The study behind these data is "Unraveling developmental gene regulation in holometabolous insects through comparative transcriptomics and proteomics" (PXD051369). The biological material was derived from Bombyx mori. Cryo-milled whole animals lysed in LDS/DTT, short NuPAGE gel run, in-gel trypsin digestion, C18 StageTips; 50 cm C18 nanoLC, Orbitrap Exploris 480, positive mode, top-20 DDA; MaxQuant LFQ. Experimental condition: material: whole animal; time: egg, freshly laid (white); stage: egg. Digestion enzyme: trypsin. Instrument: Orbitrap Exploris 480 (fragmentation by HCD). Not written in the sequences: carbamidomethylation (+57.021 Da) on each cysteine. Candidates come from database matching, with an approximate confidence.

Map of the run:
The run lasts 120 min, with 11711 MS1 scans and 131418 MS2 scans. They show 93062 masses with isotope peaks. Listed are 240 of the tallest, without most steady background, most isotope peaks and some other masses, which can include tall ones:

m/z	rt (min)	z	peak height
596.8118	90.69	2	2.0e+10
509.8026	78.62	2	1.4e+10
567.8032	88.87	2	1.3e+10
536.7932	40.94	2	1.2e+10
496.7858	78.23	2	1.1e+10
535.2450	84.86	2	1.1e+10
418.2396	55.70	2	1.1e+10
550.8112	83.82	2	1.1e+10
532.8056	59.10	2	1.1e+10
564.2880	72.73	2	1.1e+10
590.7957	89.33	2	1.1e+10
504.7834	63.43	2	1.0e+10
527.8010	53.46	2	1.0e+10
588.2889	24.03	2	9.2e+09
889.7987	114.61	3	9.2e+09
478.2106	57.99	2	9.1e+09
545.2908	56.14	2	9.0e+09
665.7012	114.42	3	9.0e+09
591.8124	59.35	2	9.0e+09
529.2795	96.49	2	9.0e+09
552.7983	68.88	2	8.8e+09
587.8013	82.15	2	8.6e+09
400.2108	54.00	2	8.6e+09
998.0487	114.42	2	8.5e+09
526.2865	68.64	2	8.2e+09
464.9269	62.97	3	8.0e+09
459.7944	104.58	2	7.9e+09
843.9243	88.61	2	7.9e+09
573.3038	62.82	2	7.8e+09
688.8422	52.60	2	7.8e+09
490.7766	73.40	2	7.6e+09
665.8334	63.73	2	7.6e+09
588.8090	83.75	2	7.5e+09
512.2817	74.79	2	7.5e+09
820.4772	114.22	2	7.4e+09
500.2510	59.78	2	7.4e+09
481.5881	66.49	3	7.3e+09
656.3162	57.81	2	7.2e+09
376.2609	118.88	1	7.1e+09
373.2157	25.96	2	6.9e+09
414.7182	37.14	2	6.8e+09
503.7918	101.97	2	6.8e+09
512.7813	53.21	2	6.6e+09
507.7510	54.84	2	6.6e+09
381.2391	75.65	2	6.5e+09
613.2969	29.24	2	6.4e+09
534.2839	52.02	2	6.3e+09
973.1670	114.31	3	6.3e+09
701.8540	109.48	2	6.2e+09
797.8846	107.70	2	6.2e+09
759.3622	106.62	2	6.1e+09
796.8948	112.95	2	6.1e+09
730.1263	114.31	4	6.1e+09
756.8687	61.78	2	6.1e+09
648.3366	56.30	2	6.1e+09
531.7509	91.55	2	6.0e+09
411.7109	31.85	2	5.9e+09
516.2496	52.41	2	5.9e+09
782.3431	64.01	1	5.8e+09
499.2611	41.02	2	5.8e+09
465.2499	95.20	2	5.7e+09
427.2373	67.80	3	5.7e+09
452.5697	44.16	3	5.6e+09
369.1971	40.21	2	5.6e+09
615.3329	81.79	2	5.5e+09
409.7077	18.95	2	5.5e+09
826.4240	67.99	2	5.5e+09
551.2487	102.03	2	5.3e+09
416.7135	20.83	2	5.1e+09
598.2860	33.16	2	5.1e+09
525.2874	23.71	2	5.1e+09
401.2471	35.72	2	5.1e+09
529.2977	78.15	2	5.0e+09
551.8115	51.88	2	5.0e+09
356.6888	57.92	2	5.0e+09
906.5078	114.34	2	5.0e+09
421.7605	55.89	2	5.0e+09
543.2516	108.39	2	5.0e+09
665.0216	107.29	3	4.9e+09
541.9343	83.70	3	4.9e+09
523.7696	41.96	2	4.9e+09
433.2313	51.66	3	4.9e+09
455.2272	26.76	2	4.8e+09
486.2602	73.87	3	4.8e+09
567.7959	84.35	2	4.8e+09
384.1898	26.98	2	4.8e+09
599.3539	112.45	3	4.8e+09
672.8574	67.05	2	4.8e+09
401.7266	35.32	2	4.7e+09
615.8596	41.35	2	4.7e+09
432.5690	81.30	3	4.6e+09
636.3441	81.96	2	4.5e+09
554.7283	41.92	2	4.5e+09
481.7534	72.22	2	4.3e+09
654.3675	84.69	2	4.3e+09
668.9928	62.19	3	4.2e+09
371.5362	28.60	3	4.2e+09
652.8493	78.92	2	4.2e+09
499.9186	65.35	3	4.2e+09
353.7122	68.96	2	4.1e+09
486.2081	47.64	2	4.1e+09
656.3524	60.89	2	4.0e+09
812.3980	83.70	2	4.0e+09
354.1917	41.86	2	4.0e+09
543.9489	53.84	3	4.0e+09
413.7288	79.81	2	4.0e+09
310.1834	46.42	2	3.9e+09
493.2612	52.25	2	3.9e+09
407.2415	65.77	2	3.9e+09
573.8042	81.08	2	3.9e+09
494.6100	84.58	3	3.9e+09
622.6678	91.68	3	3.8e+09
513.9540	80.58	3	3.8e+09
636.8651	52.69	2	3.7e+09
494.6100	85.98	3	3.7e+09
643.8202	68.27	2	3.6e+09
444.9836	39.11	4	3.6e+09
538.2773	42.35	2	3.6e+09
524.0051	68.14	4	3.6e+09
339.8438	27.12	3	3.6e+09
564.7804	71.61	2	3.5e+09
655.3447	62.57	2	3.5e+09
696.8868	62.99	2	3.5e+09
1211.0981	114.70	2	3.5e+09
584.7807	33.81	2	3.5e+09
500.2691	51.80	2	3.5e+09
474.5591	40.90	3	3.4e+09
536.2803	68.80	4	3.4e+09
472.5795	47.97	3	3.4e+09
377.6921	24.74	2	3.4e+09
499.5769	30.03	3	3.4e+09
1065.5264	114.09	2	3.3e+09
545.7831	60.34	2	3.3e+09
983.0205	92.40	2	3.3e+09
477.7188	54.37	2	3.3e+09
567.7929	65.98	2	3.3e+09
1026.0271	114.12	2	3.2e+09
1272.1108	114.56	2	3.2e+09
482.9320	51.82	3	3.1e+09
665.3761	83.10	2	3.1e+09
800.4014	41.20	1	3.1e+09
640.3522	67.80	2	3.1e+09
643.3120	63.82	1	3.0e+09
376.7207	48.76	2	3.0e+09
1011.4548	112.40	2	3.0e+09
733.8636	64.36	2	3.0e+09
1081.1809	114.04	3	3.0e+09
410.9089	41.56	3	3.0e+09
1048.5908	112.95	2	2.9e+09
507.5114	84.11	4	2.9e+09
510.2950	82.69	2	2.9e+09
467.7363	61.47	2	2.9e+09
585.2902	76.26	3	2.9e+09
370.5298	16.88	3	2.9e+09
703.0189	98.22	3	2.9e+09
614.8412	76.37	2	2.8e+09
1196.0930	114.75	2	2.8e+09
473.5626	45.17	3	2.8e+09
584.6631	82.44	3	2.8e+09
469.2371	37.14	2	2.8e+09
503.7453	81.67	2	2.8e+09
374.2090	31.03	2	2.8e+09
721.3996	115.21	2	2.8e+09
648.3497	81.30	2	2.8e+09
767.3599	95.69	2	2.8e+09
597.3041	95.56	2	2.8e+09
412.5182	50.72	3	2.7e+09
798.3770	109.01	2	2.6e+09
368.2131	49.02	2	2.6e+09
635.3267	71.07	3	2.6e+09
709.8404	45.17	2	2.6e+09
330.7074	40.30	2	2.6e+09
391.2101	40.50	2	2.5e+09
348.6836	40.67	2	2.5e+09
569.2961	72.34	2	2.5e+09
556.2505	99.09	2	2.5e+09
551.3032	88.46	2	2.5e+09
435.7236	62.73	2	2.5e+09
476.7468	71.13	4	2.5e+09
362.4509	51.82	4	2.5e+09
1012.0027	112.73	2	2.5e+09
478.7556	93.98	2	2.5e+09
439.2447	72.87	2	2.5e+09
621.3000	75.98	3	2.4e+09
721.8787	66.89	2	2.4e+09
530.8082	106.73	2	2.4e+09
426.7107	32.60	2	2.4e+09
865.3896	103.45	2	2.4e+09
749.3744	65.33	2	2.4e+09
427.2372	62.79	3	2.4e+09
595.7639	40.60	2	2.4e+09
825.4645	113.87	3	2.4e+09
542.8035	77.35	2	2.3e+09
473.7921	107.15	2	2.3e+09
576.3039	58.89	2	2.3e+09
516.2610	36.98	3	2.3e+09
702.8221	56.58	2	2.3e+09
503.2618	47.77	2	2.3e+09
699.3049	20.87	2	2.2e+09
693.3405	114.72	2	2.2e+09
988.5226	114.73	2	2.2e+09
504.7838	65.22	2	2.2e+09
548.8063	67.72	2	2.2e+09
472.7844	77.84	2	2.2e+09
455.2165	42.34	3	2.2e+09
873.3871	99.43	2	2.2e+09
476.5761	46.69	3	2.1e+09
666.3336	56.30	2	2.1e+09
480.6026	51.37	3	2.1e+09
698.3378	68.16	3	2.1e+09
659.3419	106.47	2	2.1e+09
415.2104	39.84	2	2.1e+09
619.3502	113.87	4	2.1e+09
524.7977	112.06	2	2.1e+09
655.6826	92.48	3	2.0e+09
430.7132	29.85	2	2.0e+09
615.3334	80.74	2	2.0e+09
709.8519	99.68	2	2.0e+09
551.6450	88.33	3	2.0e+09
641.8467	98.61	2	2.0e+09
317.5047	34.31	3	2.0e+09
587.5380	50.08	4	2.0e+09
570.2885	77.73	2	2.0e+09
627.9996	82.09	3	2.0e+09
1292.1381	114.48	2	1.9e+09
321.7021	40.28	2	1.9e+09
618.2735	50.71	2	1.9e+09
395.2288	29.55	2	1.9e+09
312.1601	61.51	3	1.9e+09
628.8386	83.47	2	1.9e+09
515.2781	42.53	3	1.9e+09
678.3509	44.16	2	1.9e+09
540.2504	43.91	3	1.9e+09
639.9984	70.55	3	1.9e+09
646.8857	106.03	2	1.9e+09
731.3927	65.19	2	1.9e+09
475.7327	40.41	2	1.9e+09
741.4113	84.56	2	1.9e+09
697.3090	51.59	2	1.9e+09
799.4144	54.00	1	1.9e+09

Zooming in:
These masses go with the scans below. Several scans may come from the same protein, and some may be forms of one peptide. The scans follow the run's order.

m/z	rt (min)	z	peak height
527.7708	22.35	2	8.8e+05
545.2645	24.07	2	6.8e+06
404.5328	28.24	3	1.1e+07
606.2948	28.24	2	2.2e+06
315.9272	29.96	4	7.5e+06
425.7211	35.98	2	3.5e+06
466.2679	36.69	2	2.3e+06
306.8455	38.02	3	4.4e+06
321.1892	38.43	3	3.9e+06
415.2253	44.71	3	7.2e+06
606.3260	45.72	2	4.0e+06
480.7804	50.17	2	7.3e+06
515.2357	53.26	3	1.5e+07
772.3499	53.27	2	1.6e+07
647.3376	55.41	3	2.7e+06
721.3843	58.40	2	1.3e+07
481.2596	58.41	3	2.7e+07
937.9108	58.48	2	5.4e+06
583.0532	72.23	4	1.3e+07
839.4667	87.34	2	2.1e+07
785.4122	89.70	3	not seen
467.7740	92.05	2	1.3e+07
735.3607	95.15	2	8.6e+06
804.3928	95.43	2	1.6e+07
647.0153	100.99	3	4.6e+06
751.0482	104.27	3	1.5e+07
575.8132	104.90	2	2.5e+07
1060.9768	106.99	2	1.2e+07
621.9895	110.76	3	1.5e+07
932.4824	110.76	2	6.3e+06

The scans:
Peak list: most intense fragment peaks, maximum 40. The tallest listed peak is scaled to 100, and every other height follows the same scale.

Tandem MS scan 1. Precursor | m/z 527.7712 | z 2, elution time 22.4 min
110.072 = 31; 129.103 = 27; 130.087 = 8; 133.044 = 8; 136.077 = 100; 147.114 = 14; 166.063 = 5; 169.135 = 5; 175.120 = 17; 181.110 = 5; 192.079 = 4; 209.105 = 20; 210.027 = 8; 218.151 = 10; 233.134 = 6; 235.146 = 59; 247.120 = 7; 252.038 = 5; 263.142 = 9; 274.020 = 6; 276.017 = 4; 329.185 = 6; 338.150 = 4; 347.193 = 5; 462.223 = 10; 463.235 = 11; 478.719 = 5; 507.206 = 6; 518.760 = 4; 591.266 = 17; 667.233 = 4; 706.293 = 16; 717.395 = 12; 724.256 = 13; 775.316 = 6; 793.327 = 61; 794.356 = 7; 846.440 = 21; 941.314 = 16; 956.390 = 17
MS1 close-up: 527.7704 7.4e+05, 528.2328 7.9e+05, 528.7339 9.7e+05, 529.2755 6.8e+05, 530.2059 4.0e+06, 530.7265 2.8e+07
Peak labels: 175.12 -> y1 +R, 717.40 -> y6, 846.44 -> y7 +E, 209.11 -> b2 +AH, 338.15 -> b3 +E, 181.11 -> a2, 518.76 -> precursor-H2O++, 110.07 -> imm(H)
Top hit: AHETAELQR - 55%
From: Hamartin (A0A8R2M171), if the peptide is right

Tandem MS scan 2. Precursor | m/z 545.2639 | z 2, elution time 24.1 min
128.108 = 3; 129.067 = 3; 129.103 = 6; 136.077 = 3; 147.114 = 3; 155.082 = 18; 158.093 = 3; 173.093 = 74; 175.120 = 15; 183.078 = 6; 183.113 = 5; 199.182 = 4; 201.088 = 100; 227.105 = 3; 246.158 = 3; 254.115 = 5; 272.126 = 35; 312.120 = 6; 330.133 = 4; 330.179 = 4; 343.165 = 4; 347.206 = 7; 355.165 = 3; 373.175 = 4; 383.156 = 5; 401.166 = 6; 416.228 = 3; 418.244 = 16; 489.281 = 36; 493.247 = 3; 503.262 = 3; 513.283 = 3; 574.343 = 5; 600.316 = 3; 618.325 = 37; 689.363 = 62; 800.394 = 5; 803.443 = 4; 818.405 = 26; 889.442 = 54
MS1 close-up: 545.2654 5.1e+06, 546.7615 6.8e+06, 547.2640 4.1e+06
Peak labels: 175.12 -> y1 +R, 246.16 -> y2 +A, 347.21 -> y3 +T, 418.24 -> y4 +A, 489.28 -> y5 +A, 618.33 -> y6 +E, 689.36 -> y7 +A, 818.41 -> y8 +E, 889.44 -> y9 +A, 201.09 -> b2 +AE, 272.13 -> b3 +A, 401.17 -> b4 +E, 158.09 -> y1-NH3, 330.18 -> y3-NH3, 600.32 -> y6-H2O, 800.39 -> y8-H2O, 183.08 -> b2-H2O, 254.12 -> b3-H2O, 383.16 -> b4-H2O, 173.09 -> a2, 373.18 -> a4, 312.12 -> internal EAE-H2O, 330.13 -> internal EAE, 343.17 -> internal AEAA
Top hit: AEAEAEAATAR - 99%
From: Hamartin (A0A8R2M171)

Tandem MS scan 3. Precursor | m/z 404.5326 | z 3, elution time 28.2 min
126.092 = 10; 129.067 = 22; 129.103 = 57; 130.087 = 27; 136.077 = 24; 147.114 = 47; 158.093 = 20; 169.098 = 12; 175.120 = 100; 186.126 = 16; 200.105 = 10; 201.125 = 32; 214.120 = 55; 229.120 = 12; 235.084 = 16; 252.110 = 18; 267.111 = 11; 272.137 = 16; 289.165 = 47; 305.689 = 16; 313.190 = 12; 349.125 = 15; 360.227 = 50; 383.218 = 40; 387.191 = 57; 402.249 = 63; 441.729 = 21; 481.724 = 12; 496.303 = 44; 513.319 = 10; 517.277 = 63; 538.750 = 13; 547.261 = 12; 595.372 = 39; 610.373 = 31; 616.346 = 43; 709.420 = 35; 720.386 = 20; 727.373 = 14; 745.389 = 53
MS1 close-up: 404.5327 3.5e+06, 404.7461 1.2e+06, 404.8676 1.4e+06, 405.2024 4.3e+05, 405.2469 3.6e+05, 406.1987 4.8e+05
Peak labels: 175.12 -> y1 +R, 289.17 -> y2 +N, 402.25 -> y3 +L, 517.28 -> y4 +D, 616.35 -> y5 +V, 745.39 -> y6 +E, 441.73 -> y7++ +H, 158.09 -> y1-NH3, 272.14 -> y2-NH3, 727.37 -> y6-H2O, 547.26 -> y9-NH3++
Top hit: TNNHEVDLNR - 99%
From: Peptidase M14 domain-containing protein (101740426, A0A8R2R947)
Probably co-isolated: VNVIHAR [z=2] - 214.12 -> b2, 313.19 -> b3, 383.22 -> y3, 496.30 -> y4, 595.37 -> y5, 709.42 -> y6

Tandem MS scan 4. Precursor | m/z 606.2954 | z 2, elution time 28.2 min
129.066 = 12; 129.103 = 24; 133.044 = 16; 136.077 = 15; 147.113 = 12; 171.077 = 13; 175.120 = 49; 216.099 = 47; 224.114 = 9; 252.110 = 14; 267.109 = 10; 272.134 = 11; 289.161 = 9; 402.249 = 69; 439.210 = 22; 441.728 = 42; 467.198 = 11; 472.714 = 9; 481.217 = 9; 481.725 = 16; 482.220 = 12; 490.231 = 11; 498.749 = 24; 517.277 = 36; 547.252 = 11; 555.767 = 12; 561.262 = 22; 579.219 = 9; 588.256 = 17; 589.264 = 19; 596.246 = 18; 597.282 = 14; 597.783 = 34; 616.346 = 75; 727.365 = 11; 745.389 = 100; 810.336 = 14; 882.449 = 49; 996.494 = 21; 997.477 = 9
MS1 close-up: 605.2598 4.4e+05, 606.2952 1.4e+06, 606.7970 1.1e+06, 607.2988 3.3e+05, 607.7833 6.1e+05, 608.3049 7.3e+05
The same neutral mass as scan 3, at another charge and at about the same time. Shared peaks include that scan's y1, y2, y3, y4, y5, y6 and y7++.
Peak labels: 175.12 -> y1 +R, 289.16 -> y2 +N, 402.25 -> y3 +L, 517.28 -> y4 +D, 616.35 -> y5 +V, 745.39 -> y6 +E, 882.45 -> y7 +H, 441.73 -> y7++, 996.49 -> y8 +N, 498.75 -> y8++, 555.77 -> y9++ +N, 216.10 -> b2 +TN, 467.20 -> b4 +NH, 596.25 -> b5 +E, 810.34 -> b7 +VD, 272.13 -> y2-NH3, 490.23 -> y8-NH3++, 579.22 -> b5-NH3, 439.21 -> a4, 597.78 -> precursor-NH3++, 224.11 -> internal NH-CO, 252.11 -> internal NH, 267.11 -> internal HE
Top hit: TNNHEVDLNR - 99%
From: Peptidase M14 domain-containing protein (101740426, A0A8R2R947)

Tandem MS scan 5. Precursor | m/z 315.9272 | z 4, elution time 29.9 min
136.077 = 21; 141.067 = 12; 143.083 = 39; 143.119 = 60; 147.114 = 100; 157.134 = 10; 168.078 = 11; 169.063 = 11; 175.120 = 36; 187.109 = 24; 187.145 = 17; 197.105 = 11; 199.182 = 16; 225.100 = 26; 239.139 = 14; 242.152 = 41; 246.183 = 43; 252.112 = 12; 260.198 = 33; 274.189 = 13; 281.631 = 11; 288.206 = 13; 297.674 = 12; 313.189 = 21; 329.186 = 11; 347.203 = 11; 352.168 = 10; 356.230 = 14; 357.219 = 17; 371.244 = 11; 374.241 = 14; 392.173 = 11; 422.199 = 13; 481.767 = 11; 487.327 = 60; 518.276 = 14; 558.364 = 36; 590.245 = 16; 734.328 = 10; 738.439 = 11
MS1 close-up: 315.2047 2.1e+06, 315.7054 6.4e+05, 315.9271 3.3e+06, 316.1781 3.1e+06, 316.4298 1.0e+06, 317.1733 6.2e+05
Peak labels: 147.11 -> y1 +K, 260.20 -> y2 +L, 187.15 -> y3++ +L, 738.44 -> y6 +NNH, 481.77 -> y8++ +SH, 168.08 -> b2-H2O, 169.06 -> b2-NH3, 734.33 -> b7-NH3
Top hit: QGLSHNNHLLK - 99%
From: Peptidase M14 domain-containing protein (101740426, A0A8R2R947)

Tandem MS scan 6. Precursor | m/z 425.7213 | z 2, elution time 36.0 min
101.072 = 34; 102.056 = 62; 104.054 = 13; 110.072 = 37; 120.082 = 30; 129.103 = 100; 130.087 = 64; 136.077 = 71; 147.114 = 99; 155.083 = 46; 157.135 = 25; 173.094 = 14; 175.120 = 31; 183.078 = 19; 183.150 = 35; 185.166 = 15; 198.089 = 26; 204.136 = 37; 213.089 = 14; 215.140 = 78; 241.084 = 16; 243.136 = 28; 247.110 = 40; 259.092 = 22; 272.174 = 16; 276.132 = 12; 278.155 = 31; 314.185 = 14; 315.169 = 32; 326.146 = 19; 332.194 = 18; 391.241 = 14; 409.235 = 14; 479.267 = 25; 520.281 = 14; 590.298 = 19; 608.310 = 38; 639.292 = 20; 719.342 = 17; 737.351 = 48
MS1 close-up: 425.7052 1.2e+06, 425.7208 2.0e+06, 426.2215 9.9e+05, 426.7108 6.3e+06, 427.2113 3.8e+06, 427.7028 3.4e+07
Peak labels: 147.11 -> y1 +K, 204.14 -> y2 +G, 332.19 -> y3 +Q, 479.27 -> y4 +F, 608.31 -> y5 +E, 737.35 -> y6 +E, 243.14 -> b2 +LE, 129.10 -> y1-H2O, 130.09 -> y1-NH3, 314.19 -> y3-H2O, 315.17 -> y3-NH3, 590.30 -> y5-H2O, 719.34 -> y6-H2O, 215.14 -> a2, 101.07 -> imm(Q), 102.06 -> imm(E), 120.08 -> imm(F)
Top hit: LEEFQGK - 99%
From: Peptidase M14 domain-containing protein (101740426, A0A8R2R947)

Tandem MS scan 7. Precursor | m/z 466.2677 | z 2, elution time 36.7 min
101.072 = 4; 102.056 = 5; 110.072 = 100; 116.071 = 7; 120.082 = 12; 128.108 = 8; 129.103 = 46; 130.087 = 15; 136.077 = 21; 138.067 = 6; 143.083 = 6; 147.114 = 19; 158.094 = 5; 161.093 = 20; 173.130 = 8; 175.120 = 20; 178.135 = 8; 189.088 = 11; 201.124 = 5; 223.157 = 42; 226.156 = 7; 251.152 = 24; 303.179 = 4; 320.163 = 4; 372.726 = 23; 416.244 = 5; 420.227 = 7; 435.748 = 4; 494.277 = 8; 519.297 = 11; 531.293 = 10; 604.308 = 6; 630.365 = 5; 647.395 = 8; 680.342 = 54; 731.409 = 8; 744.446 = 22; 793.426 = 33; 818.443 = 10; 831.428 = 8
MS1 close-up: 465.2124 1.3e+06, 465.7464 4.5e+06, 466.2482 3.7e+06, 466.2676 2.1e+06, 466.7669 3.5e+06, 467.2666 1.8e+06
Peak labels: 175.12 -> y1 +R, 303.18 -> y2 +Q, 531.29 -> y4 +VE, 630.37 -> y5 +V, 731.41 -> y6 +T, 818.44 -> y7 +S, 201.12 -> b2 +IS, 158.09 -> y1-NH3, 173.13 -> a2, 101.07 -> imm(Q), 102.06 -> imm(E)
Top hit: ISTVVEQR - 90%
From: Signal recognition particle 14 kDa protein (778480, Q0N2R9)

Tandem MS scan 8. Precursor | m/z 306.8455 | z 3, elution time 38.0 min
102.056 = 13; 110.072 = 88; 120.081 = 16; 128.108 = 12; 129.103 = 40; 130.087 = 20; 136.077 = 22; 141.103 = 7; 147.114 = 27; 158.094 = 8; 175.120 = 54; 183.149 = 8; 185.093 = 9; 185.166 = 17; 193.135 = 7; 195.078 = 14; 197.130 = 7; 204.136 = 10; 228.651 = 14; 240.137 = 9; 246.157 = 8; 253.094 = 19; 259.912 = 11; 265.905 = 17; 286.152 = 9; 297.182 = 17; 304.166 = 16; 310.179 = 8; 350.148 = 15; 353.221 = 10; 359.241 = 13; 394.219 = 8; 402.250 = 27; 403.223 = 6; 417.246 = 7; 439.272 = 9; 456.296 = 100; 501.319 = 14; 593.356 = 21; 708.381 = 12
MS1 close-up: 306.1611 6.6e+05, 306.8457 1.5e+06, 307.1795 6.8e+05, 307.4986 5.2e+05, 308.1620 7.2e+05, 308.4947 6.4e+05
Peak labels: 175.12 -> y1 +R, 246.16 -> y2 +A, 359.24 -> y3 +L, 456.30 -> y4 +P, 228.65 -> y4++, 593.36 -> y5 +H, 297.18 -> y5++, 708.38 -> y6 +D, 403.22 -> y7++ +P, 158.09 -> y1-NH3, 439.27 -> y4-NH3, 394.22 -> y7-H2O++, 193.14 -> b2-H2O, 183.15 -> a2, 253.09 -> internal DH, 350.15 -> internal PDH, 110.07 -> imm(H)
Top hit: LPDHPLAR - 99%
From: Hamartin (A0A8R2M171)

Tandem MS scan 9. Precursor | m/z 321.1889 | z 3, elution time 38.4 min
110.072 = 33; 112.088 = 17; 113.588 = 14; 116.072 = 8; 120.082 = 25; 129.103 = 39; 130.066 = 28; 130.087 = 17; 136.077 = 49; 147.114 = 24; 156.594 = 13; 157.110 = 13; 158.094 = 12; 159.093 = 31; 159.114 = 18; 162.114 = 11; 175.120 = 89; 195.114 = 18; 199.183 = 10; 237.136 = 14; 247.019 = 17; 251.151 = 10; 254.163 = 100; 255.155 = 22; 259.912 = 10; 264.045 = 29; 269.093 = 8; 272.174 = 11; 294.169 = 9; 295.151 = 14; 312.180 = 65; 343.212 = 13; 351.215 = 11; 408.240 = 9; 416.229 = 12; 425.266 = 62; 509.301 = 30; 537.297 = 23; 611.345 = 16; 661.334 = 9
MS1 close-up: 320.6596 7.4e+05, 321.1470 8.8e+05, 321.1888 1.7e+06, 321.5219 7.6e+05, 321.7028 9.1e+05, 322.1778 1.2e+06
Peak labels: 175.12 -> y1 +R, 312.18 -> y2 +H, 156.59 -> y2++, 425.27 -> y3 +L, 611.35 -> y4 +W, 254.16 -> b2 +RP, 351.22 -> b3 +P, 537.30 -> b4 +W, 157.11 -> y1-H2O, 158.09 -> y1-NH3, 294.17 -> y2-H2O, 295.15 -> y2-NH3, 408.24 -> y3-NH3, 237.14 -> b2-NH3, 509.30 -> a4, 195.11 -> internal PP, 251.15 -> internal LH, 110.07 -> imm(H), 112.09 -> imm(R-NH3), 159.09 -> imm(W)
Top hit: RPPWLHR - 99%
From: Hamartin (A0A8R2M171)

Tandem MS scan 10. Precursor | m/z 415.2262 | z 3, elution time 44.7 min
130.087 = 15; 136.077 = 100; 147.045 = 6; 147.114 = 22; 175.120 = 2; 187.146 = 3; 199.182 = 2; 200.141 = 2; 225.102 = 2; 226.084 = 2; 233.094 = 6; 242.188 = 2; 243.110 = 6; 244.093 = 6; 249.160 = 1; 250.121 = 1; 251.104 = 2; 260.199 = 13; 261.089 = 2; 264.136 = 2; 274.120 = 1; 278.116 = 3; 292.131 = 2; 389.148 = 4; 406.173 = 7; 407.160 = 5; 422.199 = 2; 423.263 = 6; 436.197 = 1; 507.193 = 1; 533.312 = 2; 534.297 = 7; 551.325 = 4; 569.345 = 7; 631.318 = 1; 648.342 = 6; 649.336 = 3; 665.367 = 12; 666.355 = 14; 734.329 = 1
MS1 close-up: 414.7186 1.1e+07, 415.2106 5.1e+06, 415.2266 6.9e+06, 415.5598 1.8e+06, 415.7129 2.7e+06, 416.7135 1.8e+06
Against scan 5, the neutral mass is about 17.02 Da lighter. The peaks in common include scan 5's y1, y2 and y3++.
Peak labels: 147.11 -> y1 +K, 260.20 -> y2 +L, 187.15 -> y3++ +L, 734.33 -> b7, 436.20 -> b8++ +H, 130.09 -> y1-NH3, 242.19 -> y2-H2O, 264.14 -> b3-H2O
Top hit: [-17.0265]-QGLSHNNHLLK - 90%
From: Peptidase M14 domain-containing protein (101740426, A0A8R2R947)

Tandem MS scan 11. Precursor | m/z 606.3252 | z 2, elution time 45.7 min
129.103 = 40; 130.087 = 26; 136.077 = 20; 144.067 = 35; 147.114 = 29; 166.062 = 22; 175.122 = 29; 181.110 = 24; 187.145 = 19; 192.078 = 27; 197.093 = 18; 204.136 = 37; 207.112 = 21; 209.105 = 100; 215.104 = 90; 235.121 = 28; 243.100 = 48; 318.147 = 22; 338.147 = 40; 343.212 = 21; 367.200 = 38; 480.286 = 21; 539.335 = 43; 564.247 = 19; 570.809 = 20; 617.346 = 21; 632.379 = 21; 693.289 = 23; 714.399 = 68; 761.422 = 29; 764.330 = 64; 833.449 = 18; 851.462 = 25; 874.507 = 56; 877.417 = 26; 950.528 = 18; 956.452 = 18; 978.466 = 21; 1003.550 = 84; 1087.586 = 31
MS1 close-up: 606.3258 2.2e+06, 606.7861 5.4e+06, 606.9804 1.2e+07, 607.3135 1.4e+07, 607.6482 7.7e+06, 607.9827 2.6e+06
Peak labels: 175.12 -> y1 +R, 632.38 -> y6, 761.42 -> y7 +E, 874.51 -> y8 +L, 1003.55 -> y9 +E, 570.81 -> y10++ +H, 209.11 -> b2 +AH, 338.15 -> b3 +E, 181.11 -> a2
Top hit: AHELETTLAAR - 99%
From: Hamartin (A0A8R2M171)

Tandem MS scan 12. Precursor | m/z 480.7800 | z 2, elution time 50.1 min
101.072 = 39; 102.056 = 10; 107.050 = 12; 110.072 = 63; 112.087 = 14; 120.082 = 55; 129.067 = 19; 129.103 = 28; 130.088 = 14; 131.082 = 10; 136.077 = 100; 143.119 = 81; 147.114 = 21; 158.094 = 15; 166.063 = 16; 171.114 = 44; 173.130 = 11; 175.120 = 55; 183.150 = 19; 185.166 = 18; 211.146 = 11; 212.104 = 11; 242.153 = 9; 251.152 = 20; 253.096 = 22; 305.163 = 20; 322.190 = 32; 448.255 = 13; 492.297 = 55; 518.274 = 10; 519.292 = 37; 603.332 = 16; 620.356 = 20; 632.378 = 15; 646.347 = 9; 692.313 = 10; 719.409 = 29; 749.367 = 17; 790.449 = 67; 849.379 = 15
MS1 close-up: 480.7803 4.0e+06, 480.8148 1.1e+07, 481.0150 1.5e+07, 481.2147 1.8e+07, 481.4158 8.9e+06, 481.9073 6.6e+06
Peak labels: 175.12 -> y1 +R, 448.26 -> y4 +SSV, 519.29 -> y5 +A, 632.38 -> y6 +L, 719.41 -> y7 +S, 790.45 -> y8 +A, 171.11 -> b2 +AV, 242.15 -> b3 +A, 158.09 -> y1-NH3, 143.12 -> a2, 112.09 -> imm(R-NH3)
Top hit: AVASLASSVR - 99%
From: Hamartin (A0A8R2M171)

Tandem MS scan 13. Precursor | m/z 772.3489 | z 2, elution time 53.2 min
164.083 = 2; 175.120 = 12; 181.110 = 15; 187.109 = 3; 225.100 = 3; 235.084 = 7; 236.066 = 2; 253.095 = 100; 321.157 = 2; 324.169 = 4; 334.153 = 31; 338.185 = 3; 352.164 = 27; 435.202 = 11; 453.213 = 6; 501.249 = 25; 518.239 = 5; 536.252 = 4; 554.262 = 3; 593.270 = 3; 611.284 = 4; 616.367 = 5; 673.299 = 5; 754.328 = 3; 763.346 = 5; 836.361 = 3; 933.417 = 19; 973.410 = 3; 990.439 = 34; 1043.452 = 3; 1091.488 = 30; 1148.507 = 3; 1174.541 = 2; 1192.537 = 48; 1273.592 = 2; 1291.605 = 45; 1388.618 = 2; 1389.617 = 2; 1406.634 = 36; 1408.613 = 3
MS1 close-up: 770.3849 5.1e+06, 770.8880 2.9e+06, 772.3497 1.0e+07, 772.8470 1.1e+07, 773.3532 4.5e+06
Peak labels: 175.12 -> y1 +R, 338.19 -> y2 +Y, 501.25 -> y3 +Y, 673.30 -> y5 +GD, 836.36 -> y6 +Y, 933.42 -> y7 +P, 990.44 -> y8 +G, 1091.49 -> y9 +T, 1192.54 -> y10 +T, 1291.61 -> y11 +V, 1406.63 -> y12 +D, 253.10 -> b2 +HD, 352.16 -> b3 +V, 453.21 -> b4 +T, 554.26 -> b5 +T, 611.28 -> b6 +G, 1043.45 -> b10, 321.16 -> y2-NH3, 973.41 -> y8-NH3, 1273.59 -> y11-H2O, 1388.62 -> y12-H2O, 1389.62 -> y12-NH3, 235.08 -> b2-H2O, 334.15 -> b3-H2O, 435.20 -> b4-H2O, 536.25 -> b5-H2O, 593.27 -> b6-H2O, 225.10 -> a2, 324.17 -> a3, 763.35 -> precursor-H2O++
Top hit: HDVTTGPYGDYYR - 99%
From: Peptidase M14 domain-containing protein (101740426, A0A8R2R947)

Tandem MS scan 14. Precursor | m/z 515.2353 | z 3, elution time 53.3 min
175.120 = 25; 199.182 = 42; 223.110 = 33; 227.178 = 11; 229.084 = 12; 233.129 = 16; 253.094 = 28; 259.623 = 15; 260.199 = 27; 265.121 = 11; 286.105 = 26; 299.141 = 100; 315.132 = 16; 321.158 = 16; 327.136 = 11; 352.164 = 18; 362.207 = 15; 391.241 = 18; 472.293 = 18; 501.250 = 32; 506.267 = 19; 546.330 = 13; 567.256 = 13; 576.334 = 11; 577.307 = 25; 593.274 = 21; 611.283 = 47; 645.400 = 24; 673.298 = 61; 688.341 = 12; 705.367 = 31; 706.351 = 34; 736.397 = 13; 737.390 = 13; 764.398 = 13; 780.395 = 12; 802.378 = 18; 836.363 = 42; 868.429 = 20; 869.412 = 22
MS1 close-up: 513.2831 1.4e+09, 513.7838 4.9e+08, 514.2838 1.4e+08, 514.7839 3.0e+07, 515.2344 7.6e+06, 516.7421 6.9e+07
The same neutral mass as scan 13, at another charge and at about the same time. Shared peaks include scan 13's b2, b3, b6, y1, y3, y5 and y6.
Peak labels: 175.12 -> y1 +R, 501.25 -> y3 +YY, 673.30 -> y5 +GD, 836.36 -> y6 +Y, 253.09 -> b2 +HD, 352.16 -> b3 +V, 611.28 -> b6 +TTG, 321.16 -> y2-NH3, 593.27 -> b6-H2O
Top hit: HDVTTGPYGDYYR - 99%
From: Peptidase M14 domain-containing protein (101740426, A0A8R2R947)

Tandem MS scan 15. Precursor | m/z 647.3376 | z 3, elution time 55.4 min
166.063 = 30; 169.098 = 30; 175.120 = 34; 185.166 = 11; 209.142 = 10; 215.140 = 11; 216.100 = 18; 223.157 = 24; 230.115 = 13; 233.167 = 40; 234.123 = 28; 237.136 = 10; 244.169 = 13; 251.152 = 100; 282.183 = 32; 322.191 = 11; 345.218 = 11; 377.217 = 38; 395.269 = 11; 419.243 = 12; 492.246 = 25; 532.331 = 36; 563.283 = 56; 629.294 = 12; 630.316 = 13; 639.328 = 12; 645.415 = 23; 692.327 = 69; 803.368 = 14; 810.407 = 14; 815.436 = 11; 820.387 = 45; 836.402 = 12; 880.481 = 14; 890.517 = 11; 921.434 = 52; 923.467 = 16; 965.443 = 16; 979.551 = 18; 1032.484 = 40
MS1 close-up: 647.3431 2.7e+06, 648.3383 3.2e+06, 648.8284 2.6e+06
Peak labels: 175.12 -> y1 +R, 377.22 -> y3 +TT, 492.25 -> y4 +D, 563.28 -> y5 +A, 692.33 -> y6 +E, 820.39 -> y7 +Q, 921.43 -> y8 +T, 251.15 -> b2 +LH, 419.24 -> b4 +PA, 532.33 -> b5 +I, 645.42 -> b6 +L, 890.52 -> b9 +TGS, 223.16 -> a2, 169.10 -> internal PA, 215.14 -> internal LT, 216.10 -> internal SQ, 230.12 -> internal QT, 282.18 -> internal PAI, 395.27 -> internal PAIL
Top hit: LHPAILTGSQTQEADTTR picked at isotope +1 - 99%
From: Hamartin (A0A8R2M171)

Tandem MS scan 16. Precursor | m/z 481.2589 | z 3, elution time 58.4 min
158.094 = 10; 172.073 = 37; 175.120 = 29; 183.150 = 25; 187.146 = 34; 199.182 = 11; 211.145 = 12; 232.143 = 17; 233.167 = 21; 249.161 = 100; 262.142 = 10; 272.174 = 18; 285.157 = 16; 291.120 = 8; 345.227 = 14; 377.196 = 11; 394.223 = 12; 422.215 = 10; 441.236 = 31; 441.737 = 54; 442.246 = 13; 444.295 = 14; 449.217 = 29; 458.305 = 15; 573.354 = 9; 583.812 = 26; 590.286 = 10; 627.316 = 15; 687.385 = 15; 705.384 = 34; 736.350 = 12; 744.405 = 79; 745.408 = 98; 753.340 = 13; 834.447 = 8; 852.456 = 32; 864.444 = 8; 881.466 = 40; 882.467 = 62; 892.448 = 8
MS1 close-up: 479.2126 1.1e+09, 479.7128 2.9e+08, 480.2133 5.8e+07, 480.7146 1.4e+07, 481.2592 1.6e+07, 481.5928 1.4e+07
Peak labels: 175.12 -> y1 +R, 232.14 -> y2 +G, 345.23 -> y3 +L, 444.30 -> y4 +V, 687.39 -> y6 +NE, 744.41 -> y7 +G, 881.47 -> y8 +H, 441.24 -> y8++, 158.09 -> y1-NH3, 864.44 -> y8-NH3, 249.16 -> a2, 285.16 -> internal IGN, 422.22 -> internal GNIH
Top hit: YIGNIHGNEVLGR - 99%
From: Peptidase M14 domain-containing protein (101740426, A0A8R2R947)

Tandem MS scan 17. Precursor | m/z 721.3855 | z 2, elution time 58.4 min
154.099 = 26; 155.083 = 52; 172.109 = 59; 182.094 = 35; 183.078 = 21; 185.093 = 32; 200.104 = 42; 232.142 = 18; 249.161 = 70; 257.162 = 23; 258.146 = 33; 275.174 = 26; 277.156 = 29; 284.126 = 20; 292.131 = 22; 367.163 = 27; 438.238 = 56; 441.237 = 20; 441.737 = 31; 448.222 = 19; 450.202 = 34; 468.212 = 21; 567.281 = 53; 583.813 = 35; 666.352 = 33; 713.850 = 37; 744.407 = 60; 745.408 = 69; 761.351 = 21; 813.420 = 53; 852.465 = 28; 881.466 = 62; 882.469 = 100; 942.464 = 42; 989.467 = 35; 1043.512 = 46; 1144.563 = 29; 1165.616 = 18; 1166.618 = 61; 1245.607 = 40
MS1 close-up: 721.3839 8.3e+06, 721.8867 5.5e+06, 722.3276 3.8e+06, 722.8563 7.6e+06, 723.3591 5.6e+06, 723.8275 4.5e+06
Same neutral mass as scan 16, at another charge and at about the same time. The peaks in common include that scan's y2, y7, y8 and y8++.
Peak labels: 232.14 -> y2 +GR, 744.41 -> y7, 881.47 -> y8 +H, 441.24 -> y8++, 1165.62 -> y11 +GNI, 277.16 -> b2 +YI, 448.22 -> b4 +GN, 249.16 -> a2
Top hit: YIGNIHGNEVLGR - 90%
From: Peptidase M14 domain-containing protein (101740426, A0A8R2R947)

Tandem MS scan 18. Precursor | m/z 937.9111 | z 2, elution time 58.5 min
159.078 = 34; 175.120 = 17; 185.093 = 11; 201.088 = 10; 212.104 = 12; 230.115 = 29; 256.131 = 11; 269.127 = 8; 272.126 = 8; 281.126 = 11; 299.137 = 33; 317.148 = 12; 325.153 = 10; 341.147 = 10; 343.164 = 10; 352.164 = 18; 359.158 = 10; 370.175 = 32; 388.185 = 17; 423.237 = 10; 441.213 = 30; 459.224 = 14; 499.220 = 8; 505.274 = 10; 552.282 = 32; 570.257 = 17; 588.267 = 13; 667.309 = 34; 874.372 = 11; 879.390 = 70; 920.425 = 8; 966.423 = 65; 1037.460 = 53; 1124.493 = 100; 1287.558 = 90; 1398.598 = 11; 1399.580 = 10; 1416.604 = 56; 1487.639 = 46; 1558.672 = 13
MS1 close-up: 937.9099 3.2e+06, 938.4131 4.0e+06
Peak labels: 423.24 -> y3 +T[+27.9949]FK, 552.28 -> y4 +E, 667.31 -> y5 +D, 879.39 -> y7 +PD, 966.42 -> y8 +S, 1037.46 -> y9 +A, 1124.49 -> y10 +S, 1287.56 -> y11 +Y, 1416.60 -> y12 +E, 1487.64 -> y13 +A, 1558.67 -> y14 +A, 159.08 -> b2 +TG, 230.12 -> b3 +A, 317.15 -> b4 +S, 388.19 -> b5 +A, 459.22 -> b6 +A, 588.27 -> b7 +E, 1398.60 -> y12-H2O, 1399.58 -> y12-NH3, 212.10 -> b3-H2O, 299.14 -> b4-H2O, 370.18 -> b5-H2O, 441.21 -> b6-H2O, 570.26 -> b7-H2O, 185.09 -> internal SP, 201.09 -> internal AE, 256.13 -> internal ASP, 272.13 -> internal AAE, 343.16 -> internal SASP, 359.16 -> internal SAAE
Top hit: TGASAAEYSASPDDET[+27.9949]FK - 85%
From: Peptidase M14 domain-containing protein (101740426, A0A8R2R947)

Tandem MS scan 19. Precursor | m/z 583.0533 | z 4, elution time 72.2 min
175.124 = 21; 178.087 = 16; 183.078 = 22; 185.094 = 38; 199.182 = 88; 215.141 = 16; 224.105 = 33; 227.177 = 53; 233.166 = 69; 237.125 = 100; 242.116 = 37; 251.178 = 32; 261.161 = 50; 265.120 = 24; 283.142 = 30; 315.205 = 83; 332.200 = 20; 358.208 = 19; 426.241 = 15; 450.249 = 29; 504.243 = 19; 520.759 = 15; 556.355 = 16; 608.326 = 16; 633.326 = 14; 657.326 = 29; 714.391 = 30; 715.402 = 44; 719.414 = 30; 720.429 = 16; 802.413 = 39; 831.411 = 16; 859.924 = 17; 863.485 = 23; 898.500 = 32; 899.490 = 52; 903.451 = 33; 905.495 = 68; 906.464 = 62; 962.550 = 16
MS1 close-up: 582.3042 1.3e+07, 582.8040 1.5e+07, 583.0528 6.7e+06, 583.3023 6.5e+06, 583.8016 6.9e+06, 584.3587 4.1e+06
Peak labels: 608.33 -> y5, 903.45 -> y8 +TGH, 520.76 -> y9++ +H, 657.33 -> y12++ +TAT, 859.92 -> y15++ +YEI, 227.18 -> b2 +LL, 199.18 -> a2
Top hit: LLTPGQYEITATHTGHFQASR picked at isotope +1 - 90%
From: Peptidase M14 domain-containing protein (101740426, A0A8R2R947)

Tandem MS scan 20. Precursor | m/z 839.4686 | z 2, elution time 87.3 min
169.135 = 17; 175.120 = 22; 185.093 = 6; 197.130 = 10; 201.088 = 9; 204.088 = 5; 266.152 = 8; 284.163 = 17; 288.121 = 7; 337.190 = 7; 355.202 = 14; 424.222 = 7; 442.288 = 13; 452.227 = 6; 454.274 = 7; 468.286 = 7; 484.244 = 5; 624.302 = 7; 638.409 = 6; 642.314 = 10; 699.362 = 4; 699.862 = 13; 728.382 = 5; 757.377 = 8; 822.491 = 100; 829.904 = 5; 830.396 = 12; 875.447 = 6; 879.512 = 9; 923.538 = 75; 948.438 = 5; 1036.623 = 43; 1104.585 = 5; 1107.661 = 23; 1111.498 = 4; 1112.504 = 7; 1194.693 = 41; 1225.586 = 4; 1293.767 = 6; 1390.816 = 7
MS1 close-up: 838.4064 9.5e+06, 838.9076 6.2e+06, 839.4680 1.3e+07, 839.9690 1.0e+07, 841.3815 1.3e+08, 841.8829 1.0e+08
Peak labels: 175.12 -> y1 +R, 638.41 -> y6, 822.49 -> y8 +PS, 923.54 -> y9 +T, 1036.62 -> y10 +I, 1107.66 -> y11 +A, 1194.69 -> y12 +S, 1293.77 -> y13 +V, 1390.82 -> y14 +P, 201.09 -> b2 +AE, 288.12 -> b3 +S, 484.24 -> b5 +PV, 642.31 -> b7 +SA, 624.30 -> b7-H2O, 169.14 -> internal PV-CO, 185.09 -> internal SP, 197.13 -> internal PV, 266.15 -> internal SPV-H2O, 284.16 -> internal SPV, 355.20 -> internal PVSA, 468.29 -> internal PVSAI
Top hit: AESPVSAITPSPVPAVR - 99%
From: Chorion early B (BmCho-112, A0A0K2S2Y9)

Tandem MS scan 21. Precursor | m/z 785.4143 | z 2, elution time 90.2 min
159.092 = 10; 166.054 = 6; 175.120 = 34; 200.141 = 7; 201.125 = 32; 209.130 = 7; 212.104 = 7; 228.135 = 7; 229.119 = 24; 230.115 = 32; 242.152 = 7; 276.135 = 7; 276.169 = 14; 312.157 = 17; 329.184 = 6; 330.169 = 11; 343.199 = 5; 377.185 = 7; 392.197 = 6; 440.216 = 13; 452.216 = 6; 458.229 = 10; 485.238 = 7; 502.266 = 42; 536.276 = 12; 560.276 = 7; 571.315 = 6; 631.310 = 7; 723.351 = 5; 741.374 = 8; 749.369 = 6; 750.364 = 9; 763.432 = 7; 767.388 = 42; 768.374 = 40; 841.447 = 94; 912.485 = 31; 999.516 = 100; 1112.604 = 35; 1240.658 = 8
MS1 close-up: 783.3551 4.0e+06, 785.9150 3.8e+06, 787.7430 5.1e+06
Peak labels: 175.12 -> y1 +R, 276.17 -> y2 +T, 502.27 -> y4 +PE, 631.31 -> y5 +E, 841.45 -> y7 +PL, 912.49 -> y8 +A, 999.52 -> y9 +S, 1112.60 -> y10 +L, 1240.66 -> y11 +Q, 229.12 -> b2 +DL, 330.17 -> b3 +T, 458.23 -> b4 +Q, 571.32 -> b5 +L, 485.24 -> y4-NH3, 312.16 -> b3-H2O, 440.22 -> b4-H2O, 201.13 -> a2, 212.10 -> internal TQ-H2O, 230.12 -> internal TQ, 242.15 -> internal QL, 329.18 -> internal QLS, 343.20 -> internal LTQ
Top hit: DLTQLSAPLEPETR - 99%
From: Peptidase M14 domain-containing protein (101740426, A0A8R2R947)

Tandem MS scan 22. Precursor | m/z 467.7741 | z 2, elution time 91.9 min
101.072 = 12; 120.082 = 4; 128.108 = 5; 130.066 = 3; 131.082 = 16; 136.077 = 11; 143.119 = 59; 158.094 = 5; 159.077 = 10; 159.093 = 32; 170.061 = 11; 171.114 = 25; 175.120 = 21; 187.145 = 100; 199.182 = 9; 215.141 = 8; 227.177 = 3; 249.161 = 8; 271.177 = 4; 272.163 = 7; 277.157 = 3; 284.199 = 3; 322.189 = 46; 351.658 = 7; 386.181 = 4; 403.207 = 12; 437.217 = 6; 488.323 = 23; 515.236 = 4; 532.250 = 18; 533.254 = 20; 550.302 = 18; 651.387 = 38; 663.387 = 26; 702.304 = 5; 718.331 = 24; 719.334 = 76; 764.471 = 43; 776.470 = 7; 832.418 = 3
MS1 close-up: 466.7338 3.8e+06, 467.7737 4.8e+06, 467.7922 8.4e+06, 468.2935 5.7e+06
Peak labels: 175.12 -> y1 +R, 322.19 -> y2 +F, 437.22 -> y3 +D, 550.30 -> y4 +L, 663.39 -> y5 +I, 776.47 -> y6 +I, 159.08 -> b2 +SA, 272.16 -> b3 +I, 158.09 -> y1-NH3, 131.08 -> a2, 120.08 -> imm(F)
Top hit: SAIILDFR - 99%
From: Peptidase M14 domain-containing protein (101740426, A0A8R2R947)

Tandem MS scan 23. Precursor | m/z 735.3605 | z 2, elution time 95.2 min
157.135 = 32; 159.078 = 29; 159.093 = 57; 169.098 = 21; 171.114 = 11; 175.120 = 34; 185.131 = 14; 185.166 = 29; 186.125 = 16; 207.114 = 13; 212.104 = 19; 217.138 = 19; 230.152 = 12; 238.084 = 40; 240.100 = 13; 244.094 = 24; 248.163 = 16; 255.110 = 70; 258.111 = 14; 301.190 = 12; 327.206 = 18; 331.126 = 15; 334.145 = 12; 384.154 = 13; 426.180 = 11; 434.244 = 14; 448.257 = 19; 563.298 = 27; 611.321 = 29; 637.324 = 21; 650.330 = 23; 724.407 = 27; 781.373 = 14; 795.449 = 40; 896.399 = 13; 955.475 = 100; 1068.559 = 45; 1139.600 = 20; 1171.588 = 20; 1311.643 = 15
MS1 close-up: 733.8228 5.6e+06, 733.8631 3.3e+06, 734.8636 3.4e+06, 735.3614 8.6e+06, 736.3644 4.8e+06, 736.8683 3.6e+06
Peak labels: 175.12 -> y1 +R, 448.26 -> y4 +SSV, 611.32 -> y5 +Y, 724.41 -> y6 +L, 795.45 -> y7 +A, 955.48 -> y8 +C, 1068.56 -> y9 +L, 1139.60 -> y10 +A, 1311.64 -> y12 +GD, 159.08 -> b2 +SA, 331.13 -> b4 +GD, 384.15 -> b5-H2O, 244.09 -> internal AGD
Top hit: SAGDALCALYSSVR - 99%
From: Hamartin (A0A8R2M171)

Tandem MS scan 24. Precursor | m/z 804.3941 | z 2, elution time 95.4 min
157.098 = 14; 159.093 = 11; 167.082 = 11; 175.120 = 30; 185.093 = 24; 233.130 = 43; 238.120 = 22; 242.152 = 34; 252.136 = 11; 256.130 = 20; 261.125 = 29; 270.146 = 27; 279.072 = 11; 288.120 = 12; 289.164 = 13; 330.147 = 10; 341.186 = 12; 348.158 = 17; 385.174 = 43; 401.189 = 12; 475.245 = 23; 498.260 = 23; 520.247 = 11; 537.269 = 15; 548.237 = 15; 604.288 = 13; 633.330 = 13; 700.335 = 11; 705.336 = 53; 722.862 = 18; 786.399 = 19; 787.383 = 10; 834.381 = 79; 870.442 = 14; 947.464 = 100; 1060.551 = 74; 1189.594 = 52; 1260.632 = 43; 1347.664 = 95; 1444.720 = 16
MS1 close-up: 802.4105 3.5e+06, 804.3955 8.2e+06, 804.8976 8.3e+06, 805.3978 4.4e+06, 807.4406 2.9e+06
Peak labels: 175.12 -> y1 +R, 289.16 -> y2 +N, 475.25 -> y3 +W, 604.29 -> y4 +E, 705.34 -> y5 +T, 834.38 -> y6 +E, 947.46 -> y7 +L, 1060.55 -> y8 +L, 1189.59 -> y9 +E, 1260.63 -> y10 +A, 1347.66 -> y11 +S, 1444.72 -> y12 +P, 722.86 -> y12++, 261.13 -> b2 +YP, 348.16 -> b3 +S, 548.24 -> b5 +AE, 330.15 -> b3-H2O, 401.19 -> b4-H2O, 233.13 -> a2, 520.25 -> a5, 157.10 -> internal PS-CO, 167.08 -> internal PS-H2O, 185.09 -> internal PS, 238.12 -> internal PSA-H2O, 256.13 -> internal PSA, 288.12 -> internal SAE, 385.17 -> internal PSAE, 498.26 -> internal PSAEL, 159.09 -> imm(W)
Top hit: YPSAELLETEWNR - 99%
From: Peptidase M14 domain-containing protein (101740426, A0A8R2R947)

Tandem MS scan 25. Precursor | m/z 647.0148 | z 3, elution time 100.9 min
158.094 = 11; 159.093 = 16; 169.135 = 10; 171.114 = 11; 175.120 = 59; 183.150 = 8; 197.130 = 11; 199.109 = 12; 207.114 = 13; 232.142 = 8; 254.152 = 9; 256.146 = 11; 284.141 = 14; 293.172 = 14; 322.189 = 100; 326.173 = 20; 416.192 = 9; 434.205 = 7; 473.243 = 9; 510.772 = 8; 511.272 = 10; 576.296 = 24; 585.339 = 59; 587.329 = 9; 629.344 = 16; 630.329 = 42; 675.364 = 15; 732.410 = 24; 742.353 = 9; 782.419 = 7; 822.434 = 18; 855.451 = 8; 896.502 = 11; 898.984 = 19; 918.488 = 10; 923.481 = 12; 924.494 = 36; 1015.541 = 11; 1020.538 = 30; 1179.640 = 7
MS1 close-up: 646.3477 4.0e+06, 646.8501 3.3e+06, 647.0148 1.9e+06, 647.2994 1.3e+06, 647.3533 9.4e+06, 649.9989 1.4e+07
Peak labels: 175.12 -> y1 +R, 585.34 -> y5, 293.17 -> y5++, 732.41 -> y6 +F, 918.49 -> y7 +W, 1015.54 -> y8 +P, 898.98 -> y16++, 924.49 -> b10, 511.27 -> b11++ +P, 158.09 -> y1-NH3, 896.50 -> a10, 159.09 -> imm(W)
Top hit: AASALRPGAEPWFPLAER - 90%
From: Hamartin (A0A8R2M171)

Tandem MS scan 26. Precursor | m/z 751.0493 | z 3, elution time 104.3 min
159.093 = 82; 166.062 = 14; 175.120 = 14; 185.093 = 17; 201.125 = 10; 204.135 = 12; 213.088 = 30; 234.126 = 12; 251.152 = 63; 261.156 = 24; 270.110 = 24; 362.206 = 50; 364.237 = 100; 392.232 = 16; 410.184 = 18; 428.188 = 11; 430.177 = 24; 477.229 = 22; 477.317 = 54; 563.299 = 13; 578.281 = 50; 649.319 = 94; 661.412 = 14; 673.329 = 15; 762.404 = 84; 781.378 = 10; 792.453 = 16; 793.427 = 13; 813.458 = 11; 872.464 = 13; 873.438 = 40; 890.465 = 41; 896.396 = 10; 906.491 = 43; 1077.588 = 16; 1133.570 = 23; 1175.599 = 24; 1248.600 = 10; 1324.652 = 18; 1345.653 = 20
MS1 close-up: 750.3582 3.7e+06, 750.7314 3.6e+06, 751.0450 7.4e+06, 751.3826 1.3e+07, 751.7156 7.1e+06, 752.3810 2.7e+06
Peak labels: 204.14 -> y2 +GK, 261.16 -> y3 +G, 362.21 -> y4 +T, 477.23 -> y5 +D, 578.28 -> y6 +T, 649.32 -> y7 +A, 762.40 -> y8 +L, 890.47 -> y9 +Q, 1133.57 -> y11 +GW, 1248.60 -> y12 +D, 1345.65 -> y13 +P, 673.33 -> y13++, 251.15 -> b2 +IH, 364.24 -> b3 +L, 477.32 -> b4 +L, 661.41 -> b6 +PS, 792.45 -> b7 +M, 906.49 -> b8 +N, 1175.60 -> b11 +PDG, 872.46 -> y9-H2O, 873.44 -> y9-NH3, 185.09 -> internal PS, 213.09 -> internal PD, 270.11 -> internal PDG, 430.18 -> internal PSMN, 159.09 -> imm(W)
Top hit: IHLLPSMNPDGWQLATDTGGK - 99%
From: Peptidase M14 domain-containing protein (101740426, A0A8R2R947)

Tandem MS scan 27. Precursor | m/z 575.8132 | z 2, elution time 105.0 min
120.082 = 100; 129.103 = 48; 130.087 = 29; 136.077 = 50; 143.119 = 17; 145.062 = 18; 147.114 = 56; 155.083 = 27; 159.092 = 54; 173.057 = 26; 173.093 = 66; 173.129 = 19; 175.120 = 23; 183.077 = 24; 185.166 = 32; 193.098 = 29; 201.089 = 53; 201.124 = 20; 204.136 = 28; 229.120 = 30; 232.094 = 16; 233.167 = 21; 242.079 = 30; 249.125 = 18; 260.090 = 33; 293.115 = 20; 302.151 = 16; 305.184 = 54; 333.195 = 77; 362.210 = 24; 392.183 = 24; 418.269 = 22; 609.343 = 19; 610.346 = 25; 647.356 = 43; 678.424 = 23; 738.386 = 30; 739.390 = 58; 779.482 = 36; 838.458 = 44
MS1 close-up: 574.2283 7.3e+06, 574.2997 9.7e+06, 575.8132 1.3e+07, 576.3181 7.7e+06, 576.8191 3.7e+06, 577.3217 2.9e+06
Peak labels: 147.11 -> y1 +K, 333.20 -> y2 +W, 609.34 -> y4 +YL, 738.39 -> y5 +E, 201.09 -> b2 +EA, 129.10 -> y1-H2O, 130.09 -> y1-NH3, 183.08 -> b2-H2O, 173.09 -> a2, 392.18 -> internal VEY, 136.08 -> imm(Y), 159.09 -> imm(W)
Top hit: EALVEYLWK - 99%
From: Peptidase M14 domain-containing protein (101740426, A0A8R2R947)

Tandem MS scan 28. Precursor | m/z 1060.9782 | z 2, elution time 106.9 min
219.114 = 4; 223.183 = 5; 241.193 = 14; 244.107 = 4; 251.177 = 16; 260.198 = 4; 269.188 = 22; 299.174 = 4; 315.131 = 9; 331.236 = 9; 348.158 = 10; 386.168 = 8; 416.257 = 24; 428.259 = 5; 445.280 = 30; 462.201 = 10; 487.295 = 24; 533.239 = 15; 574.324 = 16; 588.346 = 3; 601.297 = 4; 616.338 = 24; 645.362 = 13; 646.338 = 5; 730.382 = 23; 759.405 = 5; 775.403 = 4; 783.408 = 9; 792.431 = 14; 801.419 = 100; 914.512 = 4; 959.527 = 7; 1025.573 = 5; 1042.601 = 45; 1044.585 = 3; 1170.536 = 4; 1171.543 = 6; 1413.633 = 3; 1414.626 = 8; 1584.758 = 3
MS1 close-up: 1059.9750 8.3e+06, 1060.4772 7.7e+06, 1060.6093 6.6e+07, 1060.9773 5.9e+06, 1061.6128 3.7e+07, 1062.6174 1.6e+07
Peak labels: 1170.54 -> y10, 1413.63 -> y13 +GGE, 244.11 -> b2 +GW, 1171.54 -> y10 iso1, 1414.63 -> y13 iso1
Top hit: GWYEGLGGEGPGFSSWYNR picked at isotope +2 - 50% or NKDYGCFCKAACENAAIK picked at isotope +1 - 5%
From: Chorion early B (BmCho-112, A0A0K2S2Y9), if the peptide is right

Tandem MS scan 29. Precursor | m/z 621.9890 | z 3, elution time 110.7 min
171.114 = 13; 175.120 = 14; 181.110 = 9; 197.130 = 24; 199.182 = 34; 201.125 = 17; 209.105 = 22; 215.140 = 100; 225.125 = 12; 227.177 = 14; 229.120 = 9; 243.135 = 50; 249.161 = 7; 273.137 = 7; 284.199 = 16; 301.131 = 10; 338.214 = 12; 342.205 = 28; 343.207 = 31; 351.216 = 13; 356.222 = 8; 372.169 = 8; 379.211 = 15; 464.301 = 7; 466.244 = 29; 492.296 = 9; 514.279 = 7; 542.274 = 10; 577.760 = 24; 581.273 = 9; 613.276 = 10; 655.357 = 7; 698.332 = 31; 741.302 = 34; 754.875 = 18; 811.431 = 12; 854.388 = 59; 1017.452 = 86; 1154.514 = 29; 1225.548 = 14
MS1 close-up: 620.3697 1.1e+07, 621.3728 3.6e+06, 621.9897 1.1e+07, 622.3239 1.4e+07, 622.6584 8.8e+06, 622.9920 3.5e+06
Peak labels: 175.12 -> y1 +R, 466.24 -> y3 +QY, 581.27 -> y4 +D, 741.30 -> y5 +C, 854.39 -> y6 +L, 1017.45 -> y7 +Y, 1154.51 -> y8 +H, 577.76 -> y8++, 1225.55 -> y9 +A, 613.28 -> y9++, 698.33 -> y11++ +GL, 754.88 -> y12++ +L, 243.14 -> b2 +EL, 356.22 -> b3 +L, 225.13 -> b2-H2O, 215.14 -> a2, 171.11 -> internal LG, 181.11 -> internal AH-CO, 199.18 -> internal LL-CO, 209.11 -> internal AH, 227.18 -> internal LL, 273.14 -> internal HY-CO, 284.20 -> internal LLG, 301.13 -> internal HY, 372.17 -> internal AHY, 379.21 -> internal GLAH
Top hit: ELLLGLAHYLCDQYR - 99%
From: Peptidase M14 domain-containing protein (101740426, A0A8R2R947)

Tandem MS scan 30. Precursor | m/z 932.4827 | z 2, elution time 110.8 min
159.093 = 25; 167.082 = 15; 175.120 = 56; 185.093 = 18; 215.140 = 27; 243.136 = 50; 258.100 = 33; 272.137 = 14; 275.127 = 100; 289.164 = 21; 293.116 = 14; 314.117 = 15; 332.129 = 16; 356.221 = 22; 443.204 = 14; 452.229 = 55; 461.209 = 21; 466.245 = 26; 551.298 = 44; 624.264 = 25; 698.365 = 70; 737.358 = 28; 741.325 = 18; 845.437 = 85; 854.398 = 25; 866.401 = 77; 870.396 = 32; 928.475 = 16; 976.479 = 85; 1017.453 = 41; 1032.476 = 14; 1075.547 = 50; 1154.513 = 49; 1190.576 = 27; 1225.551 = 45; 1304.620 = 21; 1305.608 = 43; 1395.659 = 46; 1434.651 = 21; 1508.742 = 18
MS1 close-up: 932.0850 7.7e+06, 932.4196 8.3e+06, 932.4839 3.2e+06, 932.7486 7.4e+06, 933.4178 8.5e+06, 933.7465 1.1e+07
Same neutral mass as scan 29, in a different charge state and at about the same time. Recurring here: scan 29's b2, b3, y1, y3, y7, y8 and y9.
Peak labels: 175.12 -> y1 +R, 466.25 -> y3 +QY, 1017.45 -> y7, 1154.51 -> y8 +H, 1225.55 -> y9 +A, 1395.66 -> y11 +GL, 1508.74 -> y12 +L, 243.14 -> b2 +EL, 356.22 -> b3 +L, 215.14 -> a2
Top hit: ELLLGLAHYLCDQYR - 99%
From: Peptidase M14 domain-containing protein (101740426, A0A8R2R947)

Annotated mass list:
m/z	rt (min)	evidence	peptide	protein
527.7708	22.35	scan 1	AHETAELQR (uncertain)	Hamartin (A0A8R2M171), if the peptide is right
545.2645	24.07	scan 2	AEAEAEAATAR	Hamartin (A0A8R2M171)
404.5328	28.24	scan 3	TNNHEVDLNR	Peptidase M14 domain-containing protein (A0A8R2R947)
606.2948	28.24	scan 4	TNNHEVDLNR	Peptidase M14 domain-containing protein (A0A8R2R947)
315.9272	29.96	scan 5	QGLSHNNHLLK	Peptidase M14 domain-containing protein (A0A8R2R947)
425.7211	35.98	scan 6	LEEFQGK	Peptidase M14 domain-containing protein (A0A8R2R947)
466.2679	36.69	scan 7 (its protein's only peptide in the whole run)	ISTVVEQR	Signal recognition particle 14 kDa protein (Q0N2R9) (rests on one peptide)
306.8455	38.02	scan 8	LPDHPLAR	Hamartin (A0A8R2M171)
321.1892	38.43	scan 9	RPPWLHR	Hamartin (A0A8R2M171)
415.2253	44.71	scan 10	[-17.0265]-QGLSHNNHLLK	Peptidase M14 domain-containing protein (A0A8R2R947)
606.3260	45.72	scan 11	AHELETTLAAR	Hamartin (A0A8R2M171)
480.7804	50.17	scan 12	AVASLASSVR	Hamartin (A0A8R2M171)
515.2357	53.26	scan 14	HDVTTGPYGDYYR	Peptidase M14 domain-containing protein (A0A8R2R947)
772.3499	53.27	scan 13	HDVTTGPYGDYYR	Peptidase M14 domain-containing protein (A0A8R2R947)
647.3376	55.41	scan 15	LHPAILTGSQTQEADTTR picked at isotope +1	Hamartin (A0A8R2M171)
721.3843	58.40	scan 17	YIGNIHGNEVLGR	Peptidase M14 domain-containing protein (A0A8R2R947)
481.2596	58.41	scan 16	YIGNIHGNEVLGR	Peptidase M14 domain-containing protein (A0A8R2R947)
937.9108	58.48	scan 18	TGASAAEYSASPDDET[+27.9949]FK	Peptidase M14 domain-containing protein (A0A8R2R947)
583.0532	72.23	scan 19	LLTPGQYEITATHTGHFQASR picked at isotope +1	Peptidase M14 domain-containing protein (A0A8R2R947)
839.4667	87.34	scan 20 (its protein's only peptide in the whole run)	AESPVSAITPSPVPAVR	BmCho-112 (rests on one peptide)
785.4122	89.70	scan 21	DLTQLSAPLEPETR	Peptidase M14 domain-containing protein (A0A8R2R947)
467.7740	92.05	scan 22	SAIILDFR	Peptidase M14 domain-containing protein (A0A8R2R947)
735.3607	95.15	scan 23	SAGDALCALYSSVR	Hamartin (A0A8R2M171)
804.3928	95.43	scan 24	YPSAELLETEWNR	Peptidase M14 domain-containing protein (A0A8R2R947)
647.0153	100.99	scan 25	AASALRPGAEPWFPLAER	Hamartin (A0A8R2M171)
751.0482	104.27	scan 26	IHLLPSMNPDGWQLATDTGGK	Peptidase M14 domain-containing protein (A0A8R2R947)
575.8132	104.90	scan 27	EALVEYLWK	Peptidase M14 domain-containing protein (A0A8R2R947)
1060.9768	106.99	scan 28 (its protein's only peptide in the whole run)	GWYEGLGGEGPGFSSWYNR picked at isotope +2 (uncertain)	BmCho-112, if the peptide is right (rests on one peptide)
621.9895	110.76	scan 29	ELLLGLAHYLCDQYR	Peptidase M14 domain-containing protein (A0A8R2R947)
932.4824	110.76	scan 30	ELLLGLAHYLCDQYR	Peptidase M14 domain-containing protein (A0A8R2R947)

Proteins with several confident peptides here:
- Scans 2, 8, 9, 11, 12, 15, 23 and 25: 8 peptides of Hamartin (A0A8R2M171). These scans cover residues 23-36, 100-114, 218-245, 297-314, 757-767 and 775-785 of its 846 residues. Scan 1 may belong here too.
- Scans 3, 4, 5, 6, 10, 13, 14, 16, 17, 18, 19, 21, 22, 24, 26, 27, 29 and 30: 13 peptides of Peptidase M14 domain-containing protein (101740426, A0A8R2R947). These scans cover residues 80-107, 122-142, 149-158, 173-197, 230-247, 321-333, 336-344, 380-413 and 423-437 of its 483 residues.